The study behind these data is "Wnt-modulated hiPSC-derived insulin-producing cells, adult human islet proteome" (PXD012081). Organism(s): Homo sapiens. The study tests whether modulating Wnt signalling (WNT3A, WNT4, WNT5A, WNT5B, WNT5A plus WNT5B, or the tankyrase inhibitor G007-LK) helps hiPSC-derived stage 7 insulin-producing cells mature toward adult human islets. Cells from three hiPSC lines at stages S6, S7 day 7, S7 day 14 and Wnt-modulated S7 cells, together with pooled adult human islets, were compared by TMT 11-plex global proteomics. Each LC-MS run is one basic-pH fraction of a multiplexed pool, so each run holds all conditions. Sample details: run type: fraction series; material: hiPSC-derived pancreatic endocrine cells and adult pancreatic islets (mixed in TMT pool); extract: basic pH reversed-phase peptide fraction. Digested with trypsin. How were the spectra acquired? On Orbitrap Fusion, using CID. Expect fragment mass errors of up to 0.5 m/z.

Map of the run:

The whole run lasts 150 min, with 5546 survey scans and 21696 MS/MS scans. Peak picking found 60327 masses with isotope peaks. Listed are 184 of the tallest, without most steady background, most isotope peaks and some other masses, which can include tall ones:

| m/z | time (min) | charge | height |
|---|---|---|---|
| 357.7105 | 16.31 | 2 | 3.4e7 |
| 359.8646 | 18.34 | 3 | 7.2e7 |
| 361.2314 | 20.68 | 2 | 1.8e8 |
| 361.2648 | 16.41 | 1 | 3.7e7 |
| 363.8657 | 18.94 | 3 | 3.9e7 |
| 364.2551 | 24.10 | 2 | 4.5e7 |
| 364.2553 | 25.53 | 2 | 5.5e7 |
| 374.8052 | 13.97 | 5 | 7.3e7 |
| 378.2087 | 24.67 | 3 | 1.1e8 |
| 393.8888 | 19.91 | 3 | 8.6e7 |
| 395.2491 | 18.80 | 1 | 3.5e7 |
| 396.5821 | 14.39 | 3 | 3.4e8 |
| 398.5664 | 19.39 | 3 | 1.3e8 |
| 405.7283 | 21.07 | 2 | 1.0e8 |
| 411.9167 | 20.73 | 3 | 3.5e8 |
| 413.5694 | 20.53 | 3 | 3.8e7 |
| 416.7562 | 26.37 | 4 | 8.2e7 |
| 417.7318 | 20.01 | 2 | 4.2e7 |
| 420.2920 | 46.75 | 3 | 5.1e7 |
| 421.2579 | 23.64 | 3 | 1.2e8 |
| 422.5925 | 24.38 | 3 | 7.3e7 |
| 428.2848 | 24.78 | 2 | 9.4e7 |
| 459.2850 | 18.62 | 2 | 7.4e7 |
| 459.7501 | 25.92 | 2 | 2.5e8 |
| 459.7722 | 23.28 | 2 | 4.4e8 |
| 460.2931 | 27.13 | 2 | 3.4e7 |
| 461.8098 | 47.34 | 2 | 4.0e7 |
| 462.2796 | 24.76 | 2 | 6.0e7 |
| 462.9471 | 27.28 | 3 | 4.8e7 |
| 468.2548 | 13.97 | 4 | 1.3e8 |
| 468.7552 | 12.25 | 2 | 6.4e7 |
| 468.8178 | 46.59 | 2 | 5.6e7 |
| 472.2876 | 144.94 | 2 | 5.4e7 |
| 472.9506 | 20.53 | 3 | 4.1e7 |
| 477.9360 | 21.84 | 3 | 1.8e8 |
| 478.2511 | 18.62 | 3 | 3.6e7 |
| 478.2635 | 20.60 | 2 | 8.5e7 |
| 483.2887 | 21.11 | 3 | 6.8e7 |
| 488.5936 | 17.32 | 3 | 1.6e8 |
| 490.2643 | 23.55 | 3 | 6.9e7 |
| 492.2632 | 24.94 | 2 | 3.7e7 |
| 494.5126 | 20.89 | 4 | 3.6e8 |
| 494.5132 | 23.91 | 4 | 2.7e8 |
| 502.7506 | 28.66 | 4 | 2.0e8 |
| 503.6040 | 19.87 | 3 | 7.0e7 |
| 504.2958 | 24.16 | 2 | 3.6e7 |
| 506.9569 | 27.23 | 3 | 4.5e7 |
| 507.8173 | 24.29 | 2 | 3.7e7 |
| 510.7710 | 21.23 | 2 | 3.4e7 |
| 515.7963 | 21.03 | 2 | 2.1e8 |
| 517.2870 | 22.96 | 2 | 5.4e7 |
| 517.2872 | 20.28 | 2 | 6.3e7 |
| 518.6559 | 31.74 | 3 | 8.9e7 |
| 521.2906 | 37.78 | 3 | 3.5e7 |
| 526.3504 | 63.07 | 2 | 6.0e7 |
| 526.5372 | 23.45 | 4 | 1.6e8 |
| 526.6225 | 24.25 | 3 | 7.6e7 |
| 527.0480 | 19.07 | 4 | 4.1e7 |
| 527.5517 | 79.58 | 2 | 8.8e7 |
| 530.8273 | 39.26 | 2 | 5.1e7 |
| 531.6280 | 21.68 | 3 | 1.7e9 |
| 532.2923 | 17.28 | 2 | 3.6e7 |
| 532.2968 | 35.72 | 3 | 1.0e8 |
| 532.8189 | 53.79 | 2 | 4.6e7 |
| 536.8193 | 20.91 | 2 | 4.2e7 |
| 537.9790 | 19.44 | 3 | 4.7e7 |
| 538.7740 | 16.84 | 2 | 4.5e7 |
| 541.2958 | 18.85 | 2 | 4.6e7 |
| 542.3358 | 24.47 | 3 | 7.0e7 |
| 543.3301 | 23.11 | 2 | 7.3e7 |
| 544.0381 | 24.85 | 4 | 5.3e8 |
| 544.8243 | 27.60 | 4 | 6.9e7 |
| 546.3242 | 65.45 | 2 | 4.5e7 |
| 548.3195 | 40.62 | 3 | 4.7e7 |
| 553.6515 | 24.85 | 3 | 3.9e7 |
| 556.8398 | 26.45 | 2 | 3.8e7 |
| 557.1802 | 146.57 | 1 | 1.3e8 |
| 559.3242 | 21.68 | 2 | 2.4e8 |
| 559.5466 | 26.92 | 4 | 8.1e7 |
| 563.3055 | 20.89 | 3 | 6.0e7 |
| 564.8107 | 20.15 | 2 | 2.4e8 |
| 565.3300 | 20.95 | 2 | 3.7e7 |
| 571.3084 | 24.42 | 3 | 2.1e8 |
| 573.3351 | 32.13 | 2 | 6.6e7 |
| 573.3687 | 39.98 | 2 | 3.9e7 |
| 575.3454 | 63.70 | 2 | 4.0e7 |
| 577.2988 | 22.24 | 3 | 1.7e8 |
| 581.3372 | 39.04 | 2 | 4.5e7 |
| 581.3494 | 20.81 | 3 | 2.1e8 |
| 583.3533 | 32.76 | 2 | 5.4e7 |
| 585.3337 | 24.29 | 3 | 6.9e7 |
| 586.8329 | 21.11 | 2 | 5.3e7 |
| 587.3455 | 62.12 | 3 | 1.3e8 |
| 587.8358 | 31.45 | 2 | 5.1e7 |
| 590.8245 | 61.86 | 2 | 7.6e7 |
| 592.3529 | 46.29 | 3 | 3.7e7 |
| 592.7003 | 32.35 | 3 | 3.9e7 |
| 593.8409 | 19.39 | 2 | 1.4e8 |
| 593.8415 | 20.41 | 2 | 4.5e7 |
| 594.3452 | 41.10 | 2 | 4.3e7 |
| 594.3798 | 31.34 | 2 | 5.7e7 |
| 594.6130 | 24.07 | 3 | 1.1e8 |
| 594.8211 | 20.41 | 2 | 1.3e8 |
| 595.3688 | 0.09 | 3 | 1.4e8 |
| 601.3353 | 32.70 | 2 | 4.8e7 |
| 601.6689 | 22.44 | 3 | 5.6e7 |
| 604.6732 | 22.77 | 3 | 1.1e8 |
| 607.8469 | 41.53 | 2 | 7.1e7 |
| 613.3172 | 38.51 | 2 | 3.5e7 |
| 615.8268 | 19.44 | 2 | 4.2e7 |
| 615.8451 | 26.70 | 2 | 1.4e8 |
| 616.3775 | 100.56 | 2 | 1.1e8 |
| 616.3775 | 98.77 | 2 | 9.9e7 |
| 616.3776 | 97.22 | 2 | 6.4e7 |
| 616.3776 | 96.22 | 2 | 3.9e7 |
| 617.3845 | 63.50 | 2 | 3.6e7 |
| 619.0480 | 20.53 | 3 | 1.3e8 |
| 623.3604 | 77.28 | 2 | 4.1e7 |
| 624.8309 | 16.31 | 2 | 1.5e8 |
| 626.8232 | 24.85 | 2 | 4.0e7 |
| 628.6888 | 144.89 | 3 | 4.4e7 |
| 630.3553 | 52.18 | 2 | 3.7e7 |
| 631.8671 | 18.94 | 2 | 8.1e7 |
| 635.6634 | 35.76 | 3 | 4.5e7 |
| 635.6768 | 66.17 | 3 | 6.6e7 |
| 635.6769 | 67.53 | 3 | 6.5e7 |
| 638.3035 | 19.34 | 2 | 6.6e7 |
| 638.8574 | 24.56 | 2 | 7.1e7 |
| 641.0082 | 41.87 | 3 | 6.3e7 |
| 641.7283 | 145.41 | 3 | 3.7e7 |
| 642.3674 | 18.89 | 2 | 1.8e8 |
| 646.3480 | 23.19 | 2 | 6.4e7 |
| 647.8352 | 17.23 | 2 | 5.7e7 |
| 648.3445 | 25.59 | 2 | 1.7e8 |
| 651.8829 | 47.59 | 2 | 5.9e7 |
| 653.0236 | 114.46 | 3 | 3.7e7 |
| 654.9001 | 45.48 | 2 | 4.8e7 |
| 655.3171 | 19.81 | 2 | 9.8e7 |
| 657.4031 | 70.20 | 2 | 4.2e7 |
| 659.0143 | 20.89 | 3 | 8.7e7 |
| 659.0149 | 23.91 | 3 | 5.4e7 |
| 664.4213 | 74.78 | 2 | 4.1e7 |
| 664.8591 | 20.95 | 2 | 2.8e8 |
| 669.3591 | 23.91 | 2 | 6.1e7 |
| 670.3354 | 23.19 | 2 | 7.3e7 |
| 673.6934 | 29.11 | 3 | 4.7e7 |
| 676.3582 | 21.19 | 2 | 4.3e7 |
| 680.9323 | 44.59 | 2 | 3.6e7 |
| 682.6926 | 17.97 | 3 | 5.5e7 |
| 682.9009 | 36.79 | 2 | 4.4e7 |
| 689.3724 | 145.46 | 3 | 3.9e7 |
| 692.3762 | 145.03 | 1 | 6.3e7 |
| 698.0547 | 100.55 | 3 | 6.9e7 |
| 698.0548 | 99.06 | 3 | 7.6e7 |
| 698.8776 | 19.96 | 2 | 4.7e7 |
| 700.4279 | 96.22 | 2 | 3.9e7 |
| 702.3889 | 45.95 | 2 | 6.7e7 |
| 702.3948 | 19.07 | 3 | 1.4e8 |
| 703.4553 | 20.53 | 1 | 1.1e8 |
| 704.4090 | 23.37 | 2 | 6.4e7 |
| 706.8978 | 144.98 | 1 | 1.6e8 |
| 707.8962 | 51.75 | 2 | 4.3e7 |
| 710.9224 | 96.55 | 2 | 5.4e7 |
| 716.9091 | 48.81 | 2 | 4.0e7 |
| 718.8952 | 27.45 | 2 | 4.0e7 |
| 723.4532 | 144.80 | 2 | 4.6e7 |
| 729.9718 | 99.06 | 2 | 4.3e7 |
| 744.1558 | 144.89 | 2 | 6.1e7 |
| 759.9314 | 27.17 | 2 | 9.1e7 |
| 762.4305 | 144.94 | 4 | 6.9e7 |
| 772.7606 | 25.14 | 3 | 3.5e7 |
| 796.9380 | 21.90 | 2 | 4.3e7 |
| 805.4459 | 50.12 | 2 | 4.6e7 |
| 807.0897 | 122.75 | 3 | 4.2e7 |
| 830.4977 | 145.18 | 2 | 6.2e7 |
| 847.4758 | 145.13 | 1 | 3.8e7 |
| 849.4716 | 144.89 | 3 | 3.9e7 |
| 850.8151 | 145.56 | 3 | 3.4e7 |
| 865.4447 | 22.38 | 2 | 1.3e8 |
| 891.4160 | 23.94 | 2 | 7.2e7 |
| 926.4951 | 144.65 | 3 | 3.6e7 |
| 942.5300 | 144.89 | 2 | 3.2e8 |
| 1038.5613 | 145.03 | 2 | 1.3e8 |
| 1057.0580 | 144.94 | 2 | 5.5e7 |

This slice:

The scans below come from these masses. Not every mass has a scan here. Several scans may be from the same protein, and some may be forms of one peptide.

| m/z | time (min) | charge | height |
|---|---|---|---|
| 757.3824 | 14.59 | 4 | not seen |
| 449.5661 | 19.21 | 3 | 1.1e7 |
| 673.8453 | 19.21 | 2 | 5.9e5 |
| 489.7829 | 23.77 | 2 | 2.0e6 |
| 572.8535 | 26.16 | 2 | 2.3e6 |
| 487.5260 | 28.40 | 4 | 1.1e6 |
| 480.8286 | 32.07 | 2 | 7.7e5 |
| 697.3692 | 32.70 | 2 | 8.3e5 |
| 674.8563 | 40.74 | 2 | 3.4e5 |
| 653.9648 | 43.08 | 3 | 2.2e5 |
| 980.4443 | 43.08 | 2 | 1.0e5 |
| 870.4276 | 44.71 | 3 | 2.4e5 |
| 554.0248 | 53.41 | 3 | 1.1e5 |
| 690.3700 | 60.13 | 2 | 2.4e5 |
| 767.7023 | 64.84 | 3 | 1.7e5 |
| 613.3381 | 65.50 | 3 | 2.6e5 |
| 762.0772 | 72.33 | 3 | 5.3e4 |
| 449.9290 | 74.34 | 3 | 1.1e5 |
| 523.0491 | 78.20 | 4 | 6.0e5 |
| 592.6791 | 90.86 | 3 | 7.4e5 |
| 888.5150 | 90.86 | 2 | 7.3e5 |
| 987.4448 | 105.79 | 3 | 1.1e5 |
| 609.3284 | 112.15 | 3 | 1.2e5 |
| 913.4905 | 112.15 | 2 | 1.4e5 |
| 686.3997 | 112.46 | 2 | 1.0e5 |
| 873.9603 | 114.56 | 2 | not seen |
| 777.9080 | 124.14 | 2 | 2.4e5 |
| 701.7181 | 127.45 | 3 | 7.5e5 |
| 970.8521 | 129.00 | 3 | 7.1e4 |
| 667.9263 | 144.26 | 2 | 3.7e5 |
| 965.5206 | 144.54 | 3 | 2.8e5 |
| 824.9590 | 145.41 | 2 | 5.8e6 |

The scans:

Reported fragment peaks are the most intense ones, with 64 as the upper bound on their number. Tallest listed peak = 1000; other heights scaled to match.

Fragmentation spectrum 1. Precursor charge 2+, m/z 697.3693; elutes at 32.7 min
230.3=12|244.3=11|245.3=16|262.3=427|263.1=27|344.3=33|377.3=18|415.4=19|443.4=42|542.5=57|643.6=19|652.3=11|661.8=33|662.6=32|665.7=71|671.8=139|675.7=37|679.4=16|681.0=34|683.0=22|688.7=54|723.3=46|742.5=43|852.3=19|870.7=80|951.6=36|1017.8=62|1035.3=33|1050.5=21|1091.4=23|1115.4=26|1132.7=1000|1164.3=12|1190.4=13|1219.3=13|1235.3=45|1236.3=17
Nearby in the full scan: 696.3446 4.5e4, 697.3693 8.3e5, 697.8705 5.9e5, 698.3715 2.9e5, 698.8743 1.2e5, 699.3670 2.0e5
Peak identities:
y2-H2O 244.3
y2 262.3
b1 344.3
y3 377.3
a2 415.4
b2 443.4
b3 542.5
parent-H2O++ 688.7
y6 723.3
b5 742.5
b6 870.7
y8 951.6
b7 1017.8
y9 1050.5
b8 1132.7
First choice: (+229.16)-NVVEAQFDSR (99%)

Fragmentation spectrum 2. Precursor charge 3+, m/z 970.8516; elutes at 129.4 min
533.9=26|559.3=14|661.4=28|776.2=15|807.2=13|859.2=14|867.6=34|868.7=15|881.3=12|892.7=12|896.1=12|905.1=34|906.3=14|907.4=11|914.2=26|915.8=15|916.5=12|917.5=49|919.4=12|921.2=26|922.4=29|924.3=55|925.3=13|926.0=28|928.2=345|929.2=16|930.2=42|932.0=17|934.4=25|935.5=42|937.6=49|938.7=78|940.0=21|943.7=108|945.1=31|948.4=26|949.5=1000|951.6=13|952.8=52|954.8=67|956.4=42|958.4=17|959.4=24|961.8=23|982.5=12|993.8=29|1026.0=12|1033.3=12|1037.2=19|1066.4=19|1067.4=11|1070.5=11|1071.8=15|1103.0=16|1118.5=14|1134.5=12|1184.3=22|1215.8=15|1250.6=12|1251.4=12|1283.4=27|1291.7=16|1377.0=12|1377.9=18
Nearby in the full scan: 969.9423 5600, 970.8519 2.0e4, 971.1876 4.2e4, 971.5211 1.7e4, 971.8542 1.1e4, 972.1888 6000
Peak identities:
y17++ 921.2
y9 924.3
y9 M+1 925.3
b14++ 937.6
First choice: (+229.16)-VQQELSRPGM(+15.99)LEM(+15.99)LLPGQPEAVAR (90%)

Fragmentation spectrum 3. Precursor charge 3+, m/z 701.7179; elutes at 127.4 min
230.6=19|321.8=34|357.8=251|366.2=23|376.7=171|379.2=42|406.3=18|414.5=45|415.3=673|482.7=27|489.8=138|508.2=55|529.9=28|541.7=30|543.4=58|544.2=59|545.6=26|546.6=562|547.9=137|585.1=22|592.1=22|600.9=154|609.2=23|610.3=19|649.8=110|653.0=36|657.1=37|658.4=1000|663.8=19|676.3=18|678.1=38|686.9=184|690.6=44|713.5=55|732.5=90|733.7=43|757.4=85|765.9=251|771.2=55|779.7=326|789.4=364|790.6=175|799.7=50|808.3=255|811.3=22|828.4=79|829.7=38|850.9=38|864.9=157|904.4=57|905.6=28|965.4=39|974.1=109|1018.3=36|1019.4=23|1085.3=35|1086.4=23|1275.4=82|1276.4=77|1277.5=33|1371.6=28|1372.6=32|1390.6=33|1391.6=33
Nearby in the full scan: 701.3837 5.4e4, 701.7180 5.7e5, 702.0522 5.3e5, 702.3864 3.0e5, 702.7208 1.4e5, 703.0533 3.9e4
Peak identities:
b7++ 543.4
y3 546.6
b4 713.5
y4 732.5
b11++ 779.7
y5 789.4
b12++ 808.3
b5-NH3 811.3
b5 828.4
b13++ 864.9
y6 904.4
y6 M+1 905.6
y9 1275.4
y9 M+1 1276.4
b10 1371.6
y10-H2O 1372.6
y10 1390.6
y10 M+1 1391.6
First choice: (+229.16)-RIVDDWANDGWGLK(+229.16) (99%)

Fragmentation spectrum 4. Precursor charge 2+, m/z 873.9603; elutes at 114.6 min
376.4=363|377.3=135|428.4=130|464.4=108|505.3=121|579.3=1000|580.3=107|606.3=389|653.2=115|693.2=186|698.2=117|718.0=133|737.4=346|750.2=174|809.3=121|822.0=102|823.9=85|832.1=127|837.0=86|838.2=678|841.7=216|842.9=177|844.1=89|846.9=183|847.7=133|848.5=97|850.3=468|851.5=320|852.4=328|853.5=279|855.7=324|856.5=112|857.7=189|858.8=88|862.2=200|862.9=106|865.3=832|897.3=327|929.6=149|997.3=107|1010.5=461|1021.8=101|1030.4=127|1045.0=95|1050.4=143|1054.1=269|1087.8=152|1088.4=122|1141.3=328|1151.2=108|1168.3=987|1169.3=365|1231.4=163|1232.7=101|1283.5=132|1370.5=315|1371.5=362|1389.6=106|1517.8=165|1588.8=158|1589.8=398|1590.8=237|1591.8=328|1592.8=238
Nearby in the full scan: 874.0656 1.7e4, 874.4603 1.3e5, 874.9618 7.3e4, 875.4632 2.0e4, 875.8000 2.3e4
Peak identities:
y1 376.4
b2 464.4
y2 505.3
b3 579.3
b3 M+1 580.3
y3 606.3
b4 693.2
y4 737.4
b5 750.2
y5 850.3
parent-H2O++ 865.3
b6 897.3
y6 997.3
b7 1010.5
b8 1141.3
y8 1168.3
y8 M+1 1169.3
y9 1283.5
y10 1370.5
b10 1371.5
First choice: (+229.16)-FSDNGFLMTEK(+229.16) (99%)

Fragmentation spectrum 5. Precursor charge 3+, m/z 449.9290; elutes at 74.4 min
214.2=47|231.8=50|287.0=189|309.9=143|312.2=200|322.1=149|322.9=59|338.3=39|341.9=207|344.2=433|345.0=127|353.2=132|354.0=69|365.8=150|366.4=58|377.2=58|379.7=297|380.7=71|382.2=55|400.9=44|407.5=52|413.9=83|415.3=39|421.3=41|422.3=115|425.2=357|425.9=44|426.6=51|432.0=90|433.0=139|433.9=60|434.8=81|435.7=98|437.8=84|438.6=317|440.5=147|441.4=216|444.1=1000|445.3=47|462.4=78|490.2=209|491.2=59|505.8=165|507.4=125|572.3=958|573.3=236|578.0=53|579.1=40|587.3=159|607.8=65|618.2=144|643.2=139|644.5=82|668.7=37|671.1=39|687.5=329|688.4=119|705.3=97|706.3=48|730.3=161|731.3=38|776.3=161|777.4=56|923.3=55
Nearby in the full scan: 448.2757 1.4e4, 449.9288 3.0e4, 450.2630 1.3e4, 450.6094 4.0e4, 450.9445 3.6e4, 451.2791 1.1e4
Peak identities:
y7+++ or y4++ 287.0
y2 312.2
y5++ 322.1
b4-H2O++ 344.2
b4++ 353.2
y6++ 365.8
b1 377.2
b5-H2O++ 379.7
y3 425.2
parent-H2O+++ 444.1
b2 490.2
b2 M+1 491.2
y4 572.3
y4 M+1 573.3
b8++ 587.3
b3 618.2
y5 643.2
b4 705.3
b4 M+1 706.3
y6 730.3
y6 M+1 731.3
b5 776.3
b5 M+1 777.4
b6 923.3
First choice: (+229.16)-FLQSAFLHR (99%)

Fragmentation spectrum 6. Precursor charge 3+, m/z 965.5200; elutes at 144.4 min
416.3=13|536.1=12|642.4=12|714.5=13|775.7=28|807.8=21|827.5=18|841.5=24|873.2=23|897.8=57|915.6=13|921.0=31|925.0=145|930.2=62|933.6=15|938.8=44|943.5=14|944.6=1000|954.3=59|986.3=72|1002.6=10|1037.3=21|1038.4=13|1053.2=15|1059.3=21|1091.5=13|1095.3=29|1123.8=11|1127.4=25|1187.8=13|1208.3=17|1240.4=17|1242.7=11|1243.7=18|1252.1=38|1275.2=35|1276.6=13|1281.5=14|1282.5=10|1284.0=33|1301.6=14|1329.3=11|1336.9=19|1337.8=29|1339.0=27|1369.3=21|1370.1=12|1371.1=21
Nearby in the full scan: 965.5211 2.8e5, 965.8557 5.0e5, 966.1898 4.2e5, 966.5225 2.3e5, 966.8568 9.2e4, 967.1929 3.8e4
Peak identities:
b13++ 873.2
b15++ 986.3
b18++ 1127.4
y23++ 1284.0
First choice: (+229.16)-VQQELSRPGM(+15.99)LEMLLPGQPEAVAR (70%); or (+229.16)-VQQELSRPGMLEM(+15.99)LLPGQPEAVAR (20%)
The site of the modification is ambiguous.

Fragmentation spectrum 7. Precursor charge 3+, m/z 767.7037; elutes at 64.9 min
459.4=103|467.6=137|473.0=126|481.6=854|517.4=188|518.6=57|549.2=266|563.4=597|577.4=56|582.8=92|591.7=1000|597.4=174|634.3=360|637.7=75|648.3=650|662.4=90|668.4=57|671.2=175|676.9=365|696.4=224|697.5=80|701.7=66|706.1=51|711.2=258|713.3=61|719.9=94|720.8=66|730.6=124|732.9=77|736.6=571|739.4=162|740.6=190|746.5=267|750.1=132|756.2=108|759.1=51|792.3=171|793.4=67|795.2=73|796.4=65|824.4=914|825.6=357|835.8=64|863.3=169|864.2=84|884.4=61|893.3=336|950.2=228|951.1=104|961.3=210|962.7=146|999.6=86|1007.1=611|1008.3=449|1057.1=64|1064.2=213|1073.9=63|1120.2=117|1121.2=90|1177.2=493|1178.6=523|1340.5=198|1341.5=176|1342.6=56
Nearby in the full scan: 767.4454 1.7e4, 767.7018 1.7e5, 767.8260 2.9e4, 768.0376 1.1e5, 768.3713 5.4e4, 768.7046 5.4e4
Peak identities:
b6++ 481.6
b8++ 591.7
b9++ 648.3
y12++ 671.2
b4 696.4
b4 M+1 697.5
b11++ 719.9
y13++ 739.4
y6 792.3
y6 M+1 793.4
b5 824.4
y7 863.3
y7 M+1 864.2
b14++ 893.3
y8 950.2
y8 M+1 951.1
b6 961.3
y17++ 962.7
b16++ 999.6
y9 1007.1
y9 M+1 1008.3
b17++ 1064.2
y10 1120.2
y10 M+1 1121.2
y11 1177.2
y12 1340.5
y12 M+1 1341.5
First choice: (+229.16)-FGYVQHYGLGSAC(+57.02)DNVER (99%)

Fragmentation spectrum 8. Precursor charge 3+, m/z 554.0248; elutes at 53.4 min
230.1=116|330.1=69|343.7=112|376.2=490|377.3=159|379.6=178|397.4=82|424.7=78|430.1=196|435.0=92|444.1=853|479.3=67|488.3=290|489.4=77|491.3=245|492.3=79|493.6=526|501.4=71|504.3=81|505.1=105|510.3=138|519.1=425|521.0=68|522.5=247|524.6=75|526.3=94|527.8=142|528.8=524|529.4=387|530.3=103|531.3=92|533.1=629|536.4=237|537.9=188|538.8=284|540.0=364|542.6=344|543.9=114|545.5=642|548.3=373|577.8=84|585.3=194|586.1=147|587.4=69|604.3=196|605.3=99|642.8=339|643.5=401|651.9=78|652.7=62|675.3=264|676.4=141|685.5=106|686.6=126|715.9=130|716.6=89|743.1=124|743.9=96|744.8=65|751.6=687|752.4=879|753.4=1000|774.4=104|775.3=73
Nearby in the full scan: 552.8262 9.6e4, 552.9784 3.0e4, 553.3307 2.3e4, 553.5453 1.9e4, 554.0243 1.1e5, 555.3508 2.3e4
Peak identities:
y1 376.2
y1 M+1 377.3
b4++ 444.1
y2 491.3
y2 M+1 492.3
b5++ 493.6
b6++ 528.8
parent-H2O+++ 548.3
b7++ 585.3
b1 587.4
y3 604.3
y3 M+1 605.3
b8++ 642.8
y4 675.3
y4 M+1 676.4
b2 686.6
y5 774.4
First choice: (+229.16)-K(+229.16)VAEVALDK(+229.16) (99%)

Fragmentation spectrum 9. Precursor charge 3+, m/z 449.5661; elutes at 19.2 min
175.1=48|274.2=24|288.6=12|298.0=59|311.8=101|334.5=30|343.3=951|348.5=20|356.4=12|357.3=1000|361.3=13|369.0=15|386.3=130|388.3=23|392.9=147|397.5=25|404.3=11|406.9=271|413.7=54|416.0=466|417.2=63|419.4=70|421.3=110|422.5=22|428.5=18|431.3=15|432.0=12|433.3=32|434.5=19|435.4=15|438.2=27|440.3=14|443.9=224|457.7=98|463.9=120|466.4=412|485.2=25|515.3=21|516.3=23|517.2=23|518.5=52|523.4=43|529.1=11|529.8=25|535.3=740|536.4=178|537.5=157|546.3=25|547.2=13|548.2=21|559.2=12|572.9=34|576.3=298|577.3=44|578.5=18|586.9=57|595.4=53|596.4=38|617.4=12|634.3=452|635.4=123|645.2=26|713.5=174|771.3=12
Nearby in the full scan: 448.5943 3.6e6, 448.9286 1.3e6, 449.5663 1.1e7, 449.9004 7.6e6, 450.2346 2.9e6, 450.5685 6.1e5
Peak identities:
y1 175.1
y2 274.2
b4++ 357.3
y6++ 386.3
a2 388.3
b5++ 406.9
b2 416.0
b2 M+1 417.2
y3 421.3
y3 M+1 422.5
parent-H2O+++ 443.9
b6++ 463.9
y7++ 466.4
y4 535.3
y4 M+1 536.4
a3 548.2
b3 576.3
b3 M+1 577.3
b8++ 586.9
y5 634.3
y5 M+1 635.4
b4 713.5
First choice: (+229.16)-GEC(+57.02)HVNFVR (99%)

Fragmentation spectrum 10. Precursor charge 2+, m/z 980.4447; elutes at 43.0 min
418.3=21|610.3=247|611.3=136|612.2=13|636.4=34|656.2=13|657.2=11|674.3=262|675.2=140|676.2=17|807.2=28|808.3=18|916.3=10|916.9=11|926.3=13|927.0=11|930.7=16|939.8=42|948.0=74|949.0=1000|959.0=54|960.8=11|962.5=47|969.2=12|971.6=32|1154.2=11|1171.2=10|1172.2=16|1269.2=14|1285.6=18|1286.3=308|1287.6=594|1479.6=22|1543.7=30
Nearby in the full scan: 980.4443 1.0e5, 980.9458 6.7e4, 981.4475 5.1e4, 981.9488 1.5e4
Peak identities:
b2 418.3
y6 674.3
y6 M+1 675.2
b5 807.2
b5 M+1 808.3
parent-H2O++ 971.6
b9 1286.3
First choice: (+229.16)-STPYEC(+57.02)GFDPM(+15.99)SPAR (90%)

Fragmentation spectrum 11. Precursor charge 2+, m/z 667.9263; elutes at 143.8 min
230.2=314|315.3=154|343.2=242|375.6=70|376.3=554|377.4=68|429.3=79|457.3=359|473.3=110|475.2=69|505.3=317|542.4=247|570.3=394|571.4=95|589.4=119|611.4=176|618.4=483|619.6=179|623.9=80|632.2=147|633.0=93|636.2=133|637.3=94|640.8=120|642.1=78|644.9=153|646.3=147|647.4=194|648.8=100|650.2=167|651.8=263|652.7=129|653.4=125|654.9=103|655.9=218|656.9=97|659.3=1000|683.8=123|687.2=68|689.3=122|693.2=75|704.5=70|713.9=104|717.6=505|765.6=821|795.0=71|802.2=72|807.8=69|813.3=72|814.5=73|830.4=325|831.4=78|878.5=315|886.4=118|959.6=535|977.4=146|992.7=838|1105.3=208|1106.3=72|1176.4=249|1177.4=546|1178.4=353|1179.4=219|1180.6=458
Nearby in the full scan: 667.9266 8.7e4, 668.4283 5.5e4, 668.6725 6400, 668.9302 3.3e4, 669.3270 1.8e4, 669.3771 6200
Peak identities:
a1 315.3
b1 343.2
y1 376.3
y1 M+1 377.4
a2 429.3
b2 457.3
y2 505.3
a3 542.4
b3 570.3
b3 M+1 571.4
y3 618.4
parent-H2O++ 659.3
b4 717.6
y4 765.6
y5 878.5
b6 959.6
y6 992.7
First choice: (+229.16)-LNLFLEK(+229.16) (99%)

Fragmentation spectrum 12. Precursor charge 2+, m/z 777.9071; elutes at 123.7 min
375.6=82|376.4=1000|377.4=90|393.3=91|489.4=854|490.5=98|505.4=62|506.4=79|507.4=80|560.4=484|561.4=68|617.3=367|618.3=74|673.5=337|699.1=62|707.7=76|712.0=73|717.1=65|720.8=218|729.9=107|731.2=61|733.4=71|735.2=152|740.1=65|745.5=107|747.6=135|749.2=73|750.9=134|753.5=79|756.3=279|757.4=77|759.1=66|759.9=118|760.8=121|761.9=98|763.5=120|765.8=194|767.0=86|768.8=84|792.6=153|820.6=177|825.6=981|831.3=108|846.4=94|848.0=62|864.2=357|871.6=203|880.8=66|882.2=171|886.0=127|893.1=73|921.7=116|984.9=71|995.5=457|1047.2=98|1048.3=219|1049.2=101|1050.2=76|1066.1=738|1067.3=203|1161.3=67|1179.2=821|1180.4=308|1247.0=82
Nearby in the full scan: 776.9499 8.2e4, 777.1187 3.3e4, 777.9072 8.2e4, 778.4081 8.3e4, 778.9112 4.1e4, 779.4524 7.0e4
Peak identities:
y1 376.4
y2 505.4
b2 506.4
b3-NH3 617.3
b3-NH3 M+1 618.3
parent-H2O++ 768.8
y5 or b5 921.7
First choice: (+229.16)-M(+15.99)EQMREEK(+229.16) (50%); or (+229.16)-MEQM(+15.99)REEK(+229.16) (45%)
The site of the modification is ambiguous.

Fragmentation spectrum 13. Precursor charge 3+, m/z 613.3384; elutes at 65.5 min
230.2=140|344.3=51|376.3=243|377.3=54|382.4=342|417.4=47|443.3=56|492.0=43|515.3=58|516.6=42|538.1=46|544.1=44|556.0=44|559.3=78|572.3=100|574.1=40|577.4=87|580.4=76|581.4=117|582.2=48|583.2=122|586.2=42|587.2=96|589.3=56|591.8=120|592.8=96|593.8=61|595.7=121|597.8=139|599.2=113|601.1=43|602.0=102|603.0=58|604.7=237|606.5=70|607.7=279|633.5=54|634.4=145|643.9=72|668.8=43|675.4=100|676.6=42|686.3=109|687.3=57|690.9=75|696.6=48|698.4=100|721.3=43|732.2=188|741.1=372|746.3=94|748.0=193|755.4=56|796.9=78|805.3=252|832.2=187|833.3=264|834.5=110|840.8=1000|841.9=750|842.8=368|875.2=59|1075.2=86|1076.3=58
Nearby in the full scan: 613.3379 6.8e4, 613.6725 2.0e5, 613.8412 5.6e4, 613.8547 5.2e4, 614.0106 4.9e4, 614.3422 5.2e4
Peak identities:
b1 344.3
y1 376.3
y1 M+1 377.3
y4++ 382.4
b2 443.3
y2-NH3 515.3
b3 572.3
y3-NH3 675.4
b4 686.3
b4 M+1 687.3
y9++ 698.4
b10++ 732.2
y4-NH3 746.3
y10++ 748.0
b5 833.3
b5 M+1 834.5
First choice: (+229.16)-NVENFLEAC(+57.02)RK(+229.16) (99%)

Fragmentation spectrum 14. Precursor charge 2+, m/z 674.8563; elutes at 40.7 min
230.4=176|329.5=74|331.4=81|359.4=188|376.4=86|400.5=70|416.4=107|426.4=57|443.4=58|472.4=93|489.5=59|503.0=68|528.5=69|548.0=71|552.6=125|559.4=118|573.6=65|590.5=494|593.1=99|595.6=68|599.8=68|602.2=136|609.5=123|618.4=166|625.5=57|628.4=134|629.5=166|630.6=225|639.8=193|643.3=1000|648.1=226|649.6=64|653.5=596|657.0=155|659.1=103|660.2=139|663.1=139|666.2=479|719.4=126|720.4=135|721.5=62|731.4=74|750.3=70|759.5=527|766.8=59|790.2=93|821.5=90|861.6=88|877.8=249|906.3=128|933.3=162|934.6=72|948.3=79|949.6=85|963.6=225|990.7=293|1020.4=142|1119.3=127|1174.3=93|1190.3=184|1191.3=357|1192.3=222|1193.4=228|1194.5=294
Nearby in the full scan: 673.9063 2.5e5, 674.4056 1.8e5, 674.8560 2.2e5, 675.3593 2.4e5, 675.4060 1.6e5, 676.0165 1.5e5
Peak identities:
a1 331.4
b1 359.4
y5-NH3 426.4
y5 443.4
b2 472.4
b3 559.4
y6-NH3 573.6
y6 590.5
b4 630.6
parent-H2O++ 666.2
y7 719.4
b5 759.5
y9 877.8
b7 963.6
y10 990.7
First choice: (+229.16)-ELSAEFGPGGR (99%)

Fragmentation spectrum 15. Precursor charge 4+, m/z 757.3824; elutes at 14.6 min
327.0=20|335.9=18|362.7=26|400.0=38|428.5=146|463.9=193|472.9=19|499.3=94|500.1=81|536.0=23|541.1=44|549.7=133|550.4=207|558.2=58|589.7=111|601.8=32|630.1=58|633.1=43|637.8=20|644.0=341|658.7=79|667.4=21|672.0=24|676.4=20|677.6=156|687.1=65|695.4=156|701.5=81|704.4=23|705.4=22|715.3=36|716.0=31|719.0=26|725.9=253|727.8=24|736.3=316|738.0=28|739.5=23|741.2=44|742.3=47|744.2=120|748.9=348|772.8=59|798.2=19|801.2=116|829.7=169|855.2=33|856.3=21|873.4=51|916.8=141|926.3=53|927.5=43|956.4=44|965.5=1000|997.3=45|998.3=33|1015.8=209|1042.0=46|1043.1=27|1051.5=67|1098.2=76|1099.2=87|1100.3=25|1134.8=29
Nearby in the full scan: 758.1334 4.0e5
Peak identities:
b9++ 463.9
b10++ 499.3
y22+++ 644.0
y23+++ 677.6
y24+++ 701.5
y16++ 744.2
y18++ 801.2
y19++ 829.7
y21++ 916.8
y23++ 1015.8
First choice: (+229.16)-AGPNTAGGAATPSSGGGGGGGGSGGGAGGERPK(+229.16) (99%)

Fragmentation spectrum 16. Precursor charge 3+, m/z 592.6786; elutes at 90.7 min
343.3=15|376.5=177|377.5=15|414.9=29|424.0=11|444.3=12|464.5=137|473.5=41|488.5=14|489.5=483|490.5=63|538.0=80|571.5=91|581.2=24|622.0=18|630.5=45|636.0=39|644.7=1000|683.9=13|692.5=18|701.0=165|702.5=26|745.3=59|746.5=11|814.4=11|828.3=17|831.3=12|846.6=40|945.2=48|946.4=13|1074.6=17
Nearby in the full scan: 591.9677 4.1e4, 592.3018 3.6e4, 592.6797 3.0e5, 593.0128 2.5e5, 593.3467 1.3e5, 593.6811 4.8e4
Peak identities:
y1 376.5
y1 M+1 377.5
b6-H2O++ 414.9
b7-H2O++ 464.5
b7++ 473.5
y2 489.5
y2 M+1 490.5
b8++ 538.0
y3-NH3 571.5
b10++ 644.7
b11++ 701.0
y4 702.5
b5 745.3
b5 M+1 746.5
b6 846.6
b8 1074.6
First choice: (+229.16)-AEDTVTVENVLK(+229.16) (99%)

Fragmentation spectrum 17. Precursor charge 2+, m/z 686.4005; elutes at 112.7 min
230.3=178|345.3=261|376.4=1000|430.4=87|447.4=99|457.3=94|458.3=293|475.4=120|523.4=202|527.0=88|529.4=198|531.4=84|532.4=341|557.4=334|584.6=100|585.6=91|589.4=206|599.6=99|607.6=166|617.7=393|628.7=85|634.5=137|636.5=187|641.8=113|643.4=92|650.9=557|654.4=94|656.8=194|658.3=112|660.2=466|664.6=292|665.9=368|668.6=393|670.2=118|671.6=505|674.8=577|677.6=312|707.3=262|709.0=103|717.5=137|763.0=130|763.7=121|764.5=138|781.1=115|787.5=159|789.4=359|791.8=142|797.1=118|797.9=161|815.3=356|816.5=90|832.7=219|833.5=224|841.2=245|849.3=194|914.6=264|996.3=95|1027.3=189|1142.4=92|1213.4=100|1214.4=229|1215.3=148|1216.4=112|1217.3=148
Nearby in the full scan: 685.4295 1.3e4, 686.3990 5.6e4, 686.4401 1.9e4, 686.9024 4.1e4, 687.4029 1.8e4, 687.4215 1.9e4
Peak identities:
b1 345.3
y1 376.4
a2 430.4
b2 458.3
y2 523.4
a3 529.4
b3 557.4
parent-H2O++ 677.6
y4 815.3
y4 M+1 816.5
y5 914.6
First choice: (+229.16)-DLVEYFK(+229.16) (40%)

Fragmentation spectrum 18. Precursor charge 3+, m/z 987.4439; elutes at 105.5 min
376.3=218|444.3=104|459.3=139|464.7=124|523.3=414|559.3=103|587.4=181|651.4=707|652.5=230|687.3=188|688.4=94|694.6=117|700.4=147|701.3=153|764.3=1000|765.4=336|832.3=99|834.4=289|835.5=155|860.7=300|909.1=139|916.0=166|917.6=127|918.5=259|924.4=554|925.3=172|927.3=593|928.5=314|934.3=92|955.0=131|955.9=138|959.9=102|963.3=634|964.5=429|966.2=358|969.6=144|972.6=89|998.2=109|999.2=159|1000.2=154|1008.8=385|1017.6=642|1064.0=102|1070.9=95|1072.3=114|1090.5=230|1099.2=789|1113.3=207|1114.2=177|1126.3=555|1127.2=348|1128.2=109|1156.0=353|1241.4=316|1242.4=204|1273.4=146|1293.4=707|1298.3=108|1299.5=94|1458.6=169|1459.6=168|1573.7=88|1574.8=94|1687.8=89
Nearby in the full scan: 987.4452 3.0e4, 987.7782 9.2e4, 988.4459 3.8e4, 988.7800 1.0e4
Peak identities:
y1 376.3
b2 444.3
y2 523.3
b3 559.3
y3 651.4
y3 M+1 652.5
b4 687.3
b4 M+1 688.4
y4 764.3
y4 M+1 765.4
y11++ 832.3
b5 834.4
b5 M+1 835.5
y12++ 860.7
y13++ 917.6
b13++ 924.4
y5 927.3
b6 963.3
b6 M+1 964.5
y6 998.2
y14++ 999.2
b15++ 1017.6
y15++ 1064.0
b16++ 1099.2
y7 1113.3
y7 M+1 1114.2
b7 1126.3
b7 M+1 1127.2
b17++ 1156.0
b8 1241.4
b8 M+1 1242.4
y8 1273.4
b19++ 1293.4
b9 1298.3
b9 M+1 1299.5
b10 1458.6
b10 M+1 1459.6
b11 1573.7
b11 M+1 1574.8
b12 1687.8
First choice: (+229.16)-TIDQFEYDGC(+57.02)DNC(+57.02)DAYLQM(+15.99)K(+229.16) (99%)

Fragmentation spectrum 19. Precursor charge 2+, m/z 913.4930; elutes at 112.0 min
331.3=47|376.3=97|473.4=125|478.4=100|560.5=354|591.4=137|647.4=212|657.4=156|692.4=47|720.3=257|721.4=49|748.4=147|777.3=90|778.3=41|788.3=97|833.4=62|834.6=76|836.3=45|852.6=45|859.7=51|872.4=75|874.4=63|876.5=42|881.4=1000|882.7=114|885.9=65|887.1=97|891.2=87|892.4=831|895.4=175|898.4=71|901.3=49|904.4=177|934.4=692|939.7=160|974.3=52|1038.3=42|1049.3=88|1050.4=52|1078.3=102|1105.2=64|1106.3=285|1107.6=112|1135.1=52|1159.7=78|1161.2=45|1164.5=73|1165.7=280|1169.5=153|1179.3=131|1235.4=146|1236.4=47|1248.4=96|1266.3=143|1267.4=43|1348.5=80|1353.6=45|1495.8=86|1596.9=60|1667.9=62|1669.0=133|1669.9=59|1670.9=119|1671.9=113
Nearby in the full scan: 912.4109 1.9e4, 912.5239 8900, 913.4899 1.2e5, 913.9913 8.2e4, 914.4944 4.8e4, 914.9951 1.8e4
Peak identities:
b1 331.3
y1 376.3
b2 478.4
y3 560.5
b3 591.4
y4 647.4
a4 692.4
b4 720.3
b4 M+1 721.4
y5 748.4
b5 777.3
b5 M+1 778.3
b6-H2O 874.4
b6 892.4
parent-H2O++ 904.4
y6 934.4
y7 1049.3
b7 1078.3
y8 1106.3
b8 1179.3
y9 1235.4
y9 M+1 1236.4
b9-H2O 1248.4
b9 1266.3
b9 M+1 1267.4
y10 1348.5
y11 1495.8
First choice: (+229.16)-TFLEGDWTSPSK(+229.16) (99%)

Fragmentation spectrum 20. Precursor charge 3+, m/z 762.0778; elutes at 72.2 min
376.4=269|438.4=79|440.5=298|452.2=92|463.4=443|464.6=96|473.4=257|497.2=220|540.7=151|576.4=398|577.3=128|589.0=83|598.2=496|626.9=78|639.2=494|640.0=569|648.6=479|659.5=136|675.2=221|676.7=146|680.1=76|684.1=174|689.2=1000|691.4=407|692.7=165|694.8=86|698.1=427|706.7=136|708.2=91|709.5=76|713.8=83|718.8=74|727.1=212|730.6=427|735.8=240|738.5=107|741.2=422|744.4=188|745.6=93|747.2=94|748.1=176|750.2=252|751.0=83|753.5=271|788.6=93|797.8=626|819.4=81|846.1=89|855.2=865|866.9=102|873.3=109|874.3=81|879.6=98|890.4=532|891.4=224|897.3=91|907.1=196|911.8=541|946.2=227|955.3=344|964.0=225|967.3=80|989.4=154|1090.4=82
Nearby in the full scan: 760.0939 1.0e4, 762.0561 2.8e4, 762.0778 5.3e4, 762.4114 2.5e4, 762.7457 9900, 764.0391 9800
Peak identities:
y1 376.4
b7++ 440.5
y2 463.4
y2 M+1 464.6
b3 473.4
b9++ 540.7
y3 576.4
y3 M+1 577.3
b10-H2O++ 589.0
b10++ 598.2
b11++ 648.6
y4 691.4
b12++ 698.1
b14-H2O++ 788.6
b14++ 797.8
b15-H2O++ 846.1
b15++ 855.2
b7 879.6
y6 890.4
y6 M+1 891.4
b16++ 911.8
b17-H2O++ 946.2
b17++ 955.3
First choice: (+229.16)-TAAPGHDLSDTVQADLSK(+229.16) (99%)

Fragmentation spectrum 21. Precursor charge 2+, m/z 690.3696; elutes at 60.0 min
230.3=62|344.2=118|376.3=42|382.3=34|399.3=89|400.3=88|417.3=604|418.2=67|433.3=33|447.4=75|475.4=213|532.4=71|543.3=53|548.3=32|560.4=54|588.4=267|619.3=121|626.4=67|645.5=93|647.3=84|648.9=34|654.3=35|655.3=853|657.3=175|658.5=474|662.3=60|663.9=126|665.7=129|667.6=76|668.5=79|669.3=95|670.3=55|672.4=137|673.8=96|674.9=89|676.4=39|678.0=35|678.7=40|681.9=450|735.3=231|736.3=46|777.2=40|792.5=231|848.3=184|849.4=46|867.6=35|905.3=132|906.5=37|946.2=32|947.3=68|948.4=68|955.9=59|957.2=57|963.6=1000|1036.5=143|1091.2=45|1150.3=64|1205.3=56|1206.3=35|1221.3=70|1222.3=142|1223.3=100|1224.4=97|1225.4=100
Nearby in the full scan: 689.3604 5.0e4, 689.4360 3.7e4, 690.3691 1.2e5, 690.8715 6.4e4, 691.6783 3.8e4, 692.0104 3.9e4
Peak identities:
b1 344.2
y3-H2O 399.3
y3 417.3
y3 M+1 418.2
a2 447.4
b2 475.4
y4 532.4
a3 560.4
b3 588.4
y5 645.5
b4 735.3
b4 M+1 736.3
y6 792.5
b5 848.3
b5 M+1 849.4
y7 905.3
b6 963.6
y8 1036.5
First choice: (+229.16)-NMIFIDQNR (99%)

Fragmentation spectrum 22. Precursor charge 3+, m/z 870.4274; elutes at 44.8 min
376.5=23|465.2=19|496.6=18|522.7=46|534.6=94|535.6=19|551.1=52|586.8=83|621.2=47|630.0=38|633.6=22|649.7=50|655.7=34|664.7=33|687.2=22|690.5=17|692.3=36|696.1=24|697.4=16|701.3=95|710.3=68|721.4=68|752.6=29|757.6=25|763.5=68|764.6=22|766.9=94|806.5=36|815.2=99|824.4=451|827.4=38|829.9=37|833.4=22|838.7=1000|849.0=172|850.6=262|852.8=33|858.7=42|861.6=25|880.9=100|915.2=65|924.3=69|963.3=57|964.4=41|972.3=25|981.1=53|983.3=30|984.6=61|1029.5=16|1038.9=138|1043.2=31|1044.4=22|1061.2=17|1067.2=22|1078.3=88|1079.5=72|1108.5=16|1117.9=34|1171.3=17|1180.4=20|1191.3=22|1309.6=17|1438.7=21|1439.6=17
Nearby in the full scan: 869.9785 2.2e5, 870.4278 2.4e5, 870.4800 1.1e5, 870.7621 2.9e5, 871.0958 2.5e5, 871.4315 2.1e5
Peak identities:
y1 376.5
y3 534.6
y3 M+1 535.6
b9++ 586.8
b10++ 630.0
b3 633.6
b4 690.5
b11-H2O++ or b11-NH3++ 701.3
y5 763.5
y5 M+1 764.6
b13-H2O++ 815.2
y6 850.6
b14++ 880.9
b15++ 924.3
b16++ 981.1
b17++ 1038.9
b18++ 1067.2
y8 1078.3
y8 M+1 1079.5
y11 1438.7
y11 M+1 1439.6
First choice: (+229.16)-QFQGHTDGASC(+57.02)IDISNDGTK(+229.16) (99%)

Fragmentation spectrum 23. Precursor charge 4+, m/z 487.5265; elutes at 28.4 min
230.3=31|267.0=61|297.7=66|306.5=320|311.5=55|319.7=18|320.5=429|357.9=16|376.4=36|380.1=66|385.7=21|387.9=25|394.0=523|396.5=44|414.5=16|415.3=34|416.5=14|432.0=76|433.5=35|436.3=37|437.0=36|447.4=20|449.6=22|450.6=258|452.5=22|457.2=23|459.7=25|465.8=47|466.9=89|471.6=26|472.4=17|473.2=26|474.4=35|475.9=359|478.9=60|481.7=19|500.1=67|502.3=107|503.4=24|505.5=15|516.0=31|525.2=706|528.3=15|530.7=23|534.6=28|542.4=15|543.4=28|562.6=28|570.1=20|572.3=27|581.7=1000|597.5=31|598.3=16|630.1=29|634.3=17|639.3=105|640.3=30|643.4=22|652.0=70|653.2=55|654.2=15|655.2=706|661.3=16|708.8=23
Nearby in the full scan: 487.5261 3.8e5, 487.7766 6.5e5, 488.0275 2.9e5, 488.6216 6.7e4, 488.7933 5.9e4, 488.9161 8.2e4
Peak identities:
b4++ 320.5
y1 376.4
b5++ 394.0
b2 415.3
b6++ 450.6
b3 502.3
b3 M+1 503.4
y8++ 525.2
y9++ 581.7
b4 639.3
b4 M+1 640.3
y10++ 655.2
First choice: (+229.16)-ANSHFLVSAGSDRK(+229.16) (99%)

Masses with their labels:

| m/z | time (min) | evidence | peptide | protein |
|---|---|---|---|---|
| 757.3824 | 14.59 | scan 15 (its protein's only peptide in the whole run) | (+229.16)-AGPNTAGGAATPSSGGGGGGGGSGGGAGGERPK(+229.16) | KIF3C (rests on one peptide) |
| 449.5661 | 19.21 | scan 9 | (+229.16)-GEC(+57.02)HVNFVR | MANBA |
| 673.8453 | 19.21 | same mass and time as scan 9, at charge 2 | (+229.16)-GEC(+57.02)HVNFVR | MANBA |
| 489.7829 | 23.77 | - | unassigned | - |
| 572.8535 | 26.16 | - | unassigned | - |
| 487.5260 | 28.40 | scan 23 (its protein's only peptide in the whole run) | (+229.16)-ANSHFLVSAGSDRK(+229.16) | GTF3C2 (rests on one peptide) |
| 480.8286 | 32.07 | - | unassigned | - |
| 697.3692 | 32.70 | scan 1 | (+229.16)-NVVEAQFDSR | CPB1 |
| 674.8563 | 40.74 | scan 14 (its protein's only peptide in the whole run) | (+229.16)-ELSAEFGPGGR | ALKBH4 (rests on one peptide) |
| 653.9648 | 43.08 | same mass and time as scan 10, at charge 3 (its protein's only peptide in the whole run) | (+229.16)-STPYEC(+57.02)GFDPM(+15.99)SPAR | MT-ND3 (rests on one peptide) |
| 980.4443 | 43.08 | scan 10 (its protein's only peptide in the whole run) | (+229.16)-STPYEC(+57.02)GFDPM(+15.99)SPAR | MT-ND3 (rests on one peptide) |
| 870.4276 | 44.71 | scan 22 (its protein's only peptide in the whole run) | (+229.16)-QFQGHTDGASC(+57.02)IDISNDGTK(+229.16) | TLE1 (or a close relative) (rests on one peptide) |
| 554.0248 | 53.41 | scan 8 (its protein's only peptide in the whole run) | (+229.16)-K(+229.16)VAEVALDK(+229.16) | SAT2 (rests on one peptide) |
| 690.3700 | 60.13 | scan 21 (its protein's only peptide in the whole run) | (+229.16)-NMIFIDQNR | GUF1 (rests on one peptide) |
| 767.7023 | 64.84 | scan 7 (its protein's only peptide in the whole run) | (+229.16)-FGYVQHYGLGSAC(+57.02)DNVER | MTG1 (rests on one peptide) |
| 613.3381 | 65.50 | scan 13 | (+229.16)-NVENFLEAC(+57.02)RK(+229.16) | LRCH1 (or a close relative) |
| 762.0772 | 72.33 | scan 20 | (+229.16)-TAAPGHDLSDTVQADLSK(+229.16) | LRCH1 |
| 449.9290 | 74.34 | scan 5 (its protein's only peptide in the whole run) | (+229.16)-FLQSAFLHR | PREX1 (rests on one peptide) |
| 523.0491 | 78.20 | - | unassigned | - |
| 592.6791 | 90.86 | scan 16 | (+229.16)-AEDTVTVENVLK(+229.16) | CPB1 |
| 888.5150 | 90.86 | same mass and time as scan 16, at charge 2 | (+229.16)-AEDTVTVENVLK(+229.16) | CPB1 |
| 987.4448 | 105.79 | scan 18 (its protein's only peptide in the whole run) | (+229.16)-TIDQFEYDGC(+57.02)DNC(+57.02)DAYLQM(+15.99)K(+229.16) | SUPT4H1 (rests on one peptide) |
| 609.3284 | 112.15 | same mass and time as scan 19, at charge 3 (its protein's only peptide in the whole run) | (+229.16)-TFLEGDWTSPSK(+229.16) | RBM15B (rests on one peptide) |
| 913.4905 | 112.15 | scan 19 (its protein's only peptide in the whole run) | (+229.16)-TFLEGDWTSPSK(+229.16) | RBM15B (rests on one peptide) |
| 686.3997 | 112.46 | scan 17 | (+229.16)-DLVEYFK(+229.16) (only a guess) | ATL2, if the peptide is right |
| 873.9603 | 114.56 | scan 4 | (+229.16)-FSDNGFLMTEK(+229.16) | MANBA |
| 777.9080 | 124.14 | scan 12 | (+229.16)-M(+15.99)EQMREEK(+229.16) (site uncertain) | LRCH1 |
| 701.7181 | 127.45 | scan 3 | (+229.16)-RIVDDWANDGWGLK(+229.16) | CANX |
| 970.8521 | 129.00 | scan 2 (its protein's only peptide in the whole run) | (+229.16)-VQQELSRPGM(+15.99)LEM(+15.99)LLPGQPEAVAR | GSS (rests on one peptide) |
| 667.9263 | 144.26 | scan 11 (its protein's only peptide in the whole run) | (+229.16)-LNLFLEK(+229.16) | PNMA2 (rests on one peptide) |
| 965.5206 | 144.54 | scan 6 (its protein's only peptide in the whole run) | (+229.16)-VQQELSRPGM(+15.99)LEMLLPGQPEAVAR (site uncertain) | GSS (rests on one peptide) |
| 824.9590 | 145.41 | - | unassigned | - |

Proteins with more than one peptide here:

- Scans 1 and 16: 2 peptides of Carboxypeptidase B (CPB1, P15086). These scans cover residues 73-84 and 99-108 of its 417 residues.
- Scans 4 and 9: 2 peptides of Beta-mannosidase (MANBA, O00462). These scans cover residues 174-182 and 839-849 of its 879 residues.
- Scans 12, 13 and 20: 3 peptides of Leucine-rich repeat and calponin homology domain-containing protein 1 (LRCH1, Q9Y2L9). These scans cover residues 89-106, 573-580 and 645-655 of its 728 residues. 1 of the peptides could also come from a close relative.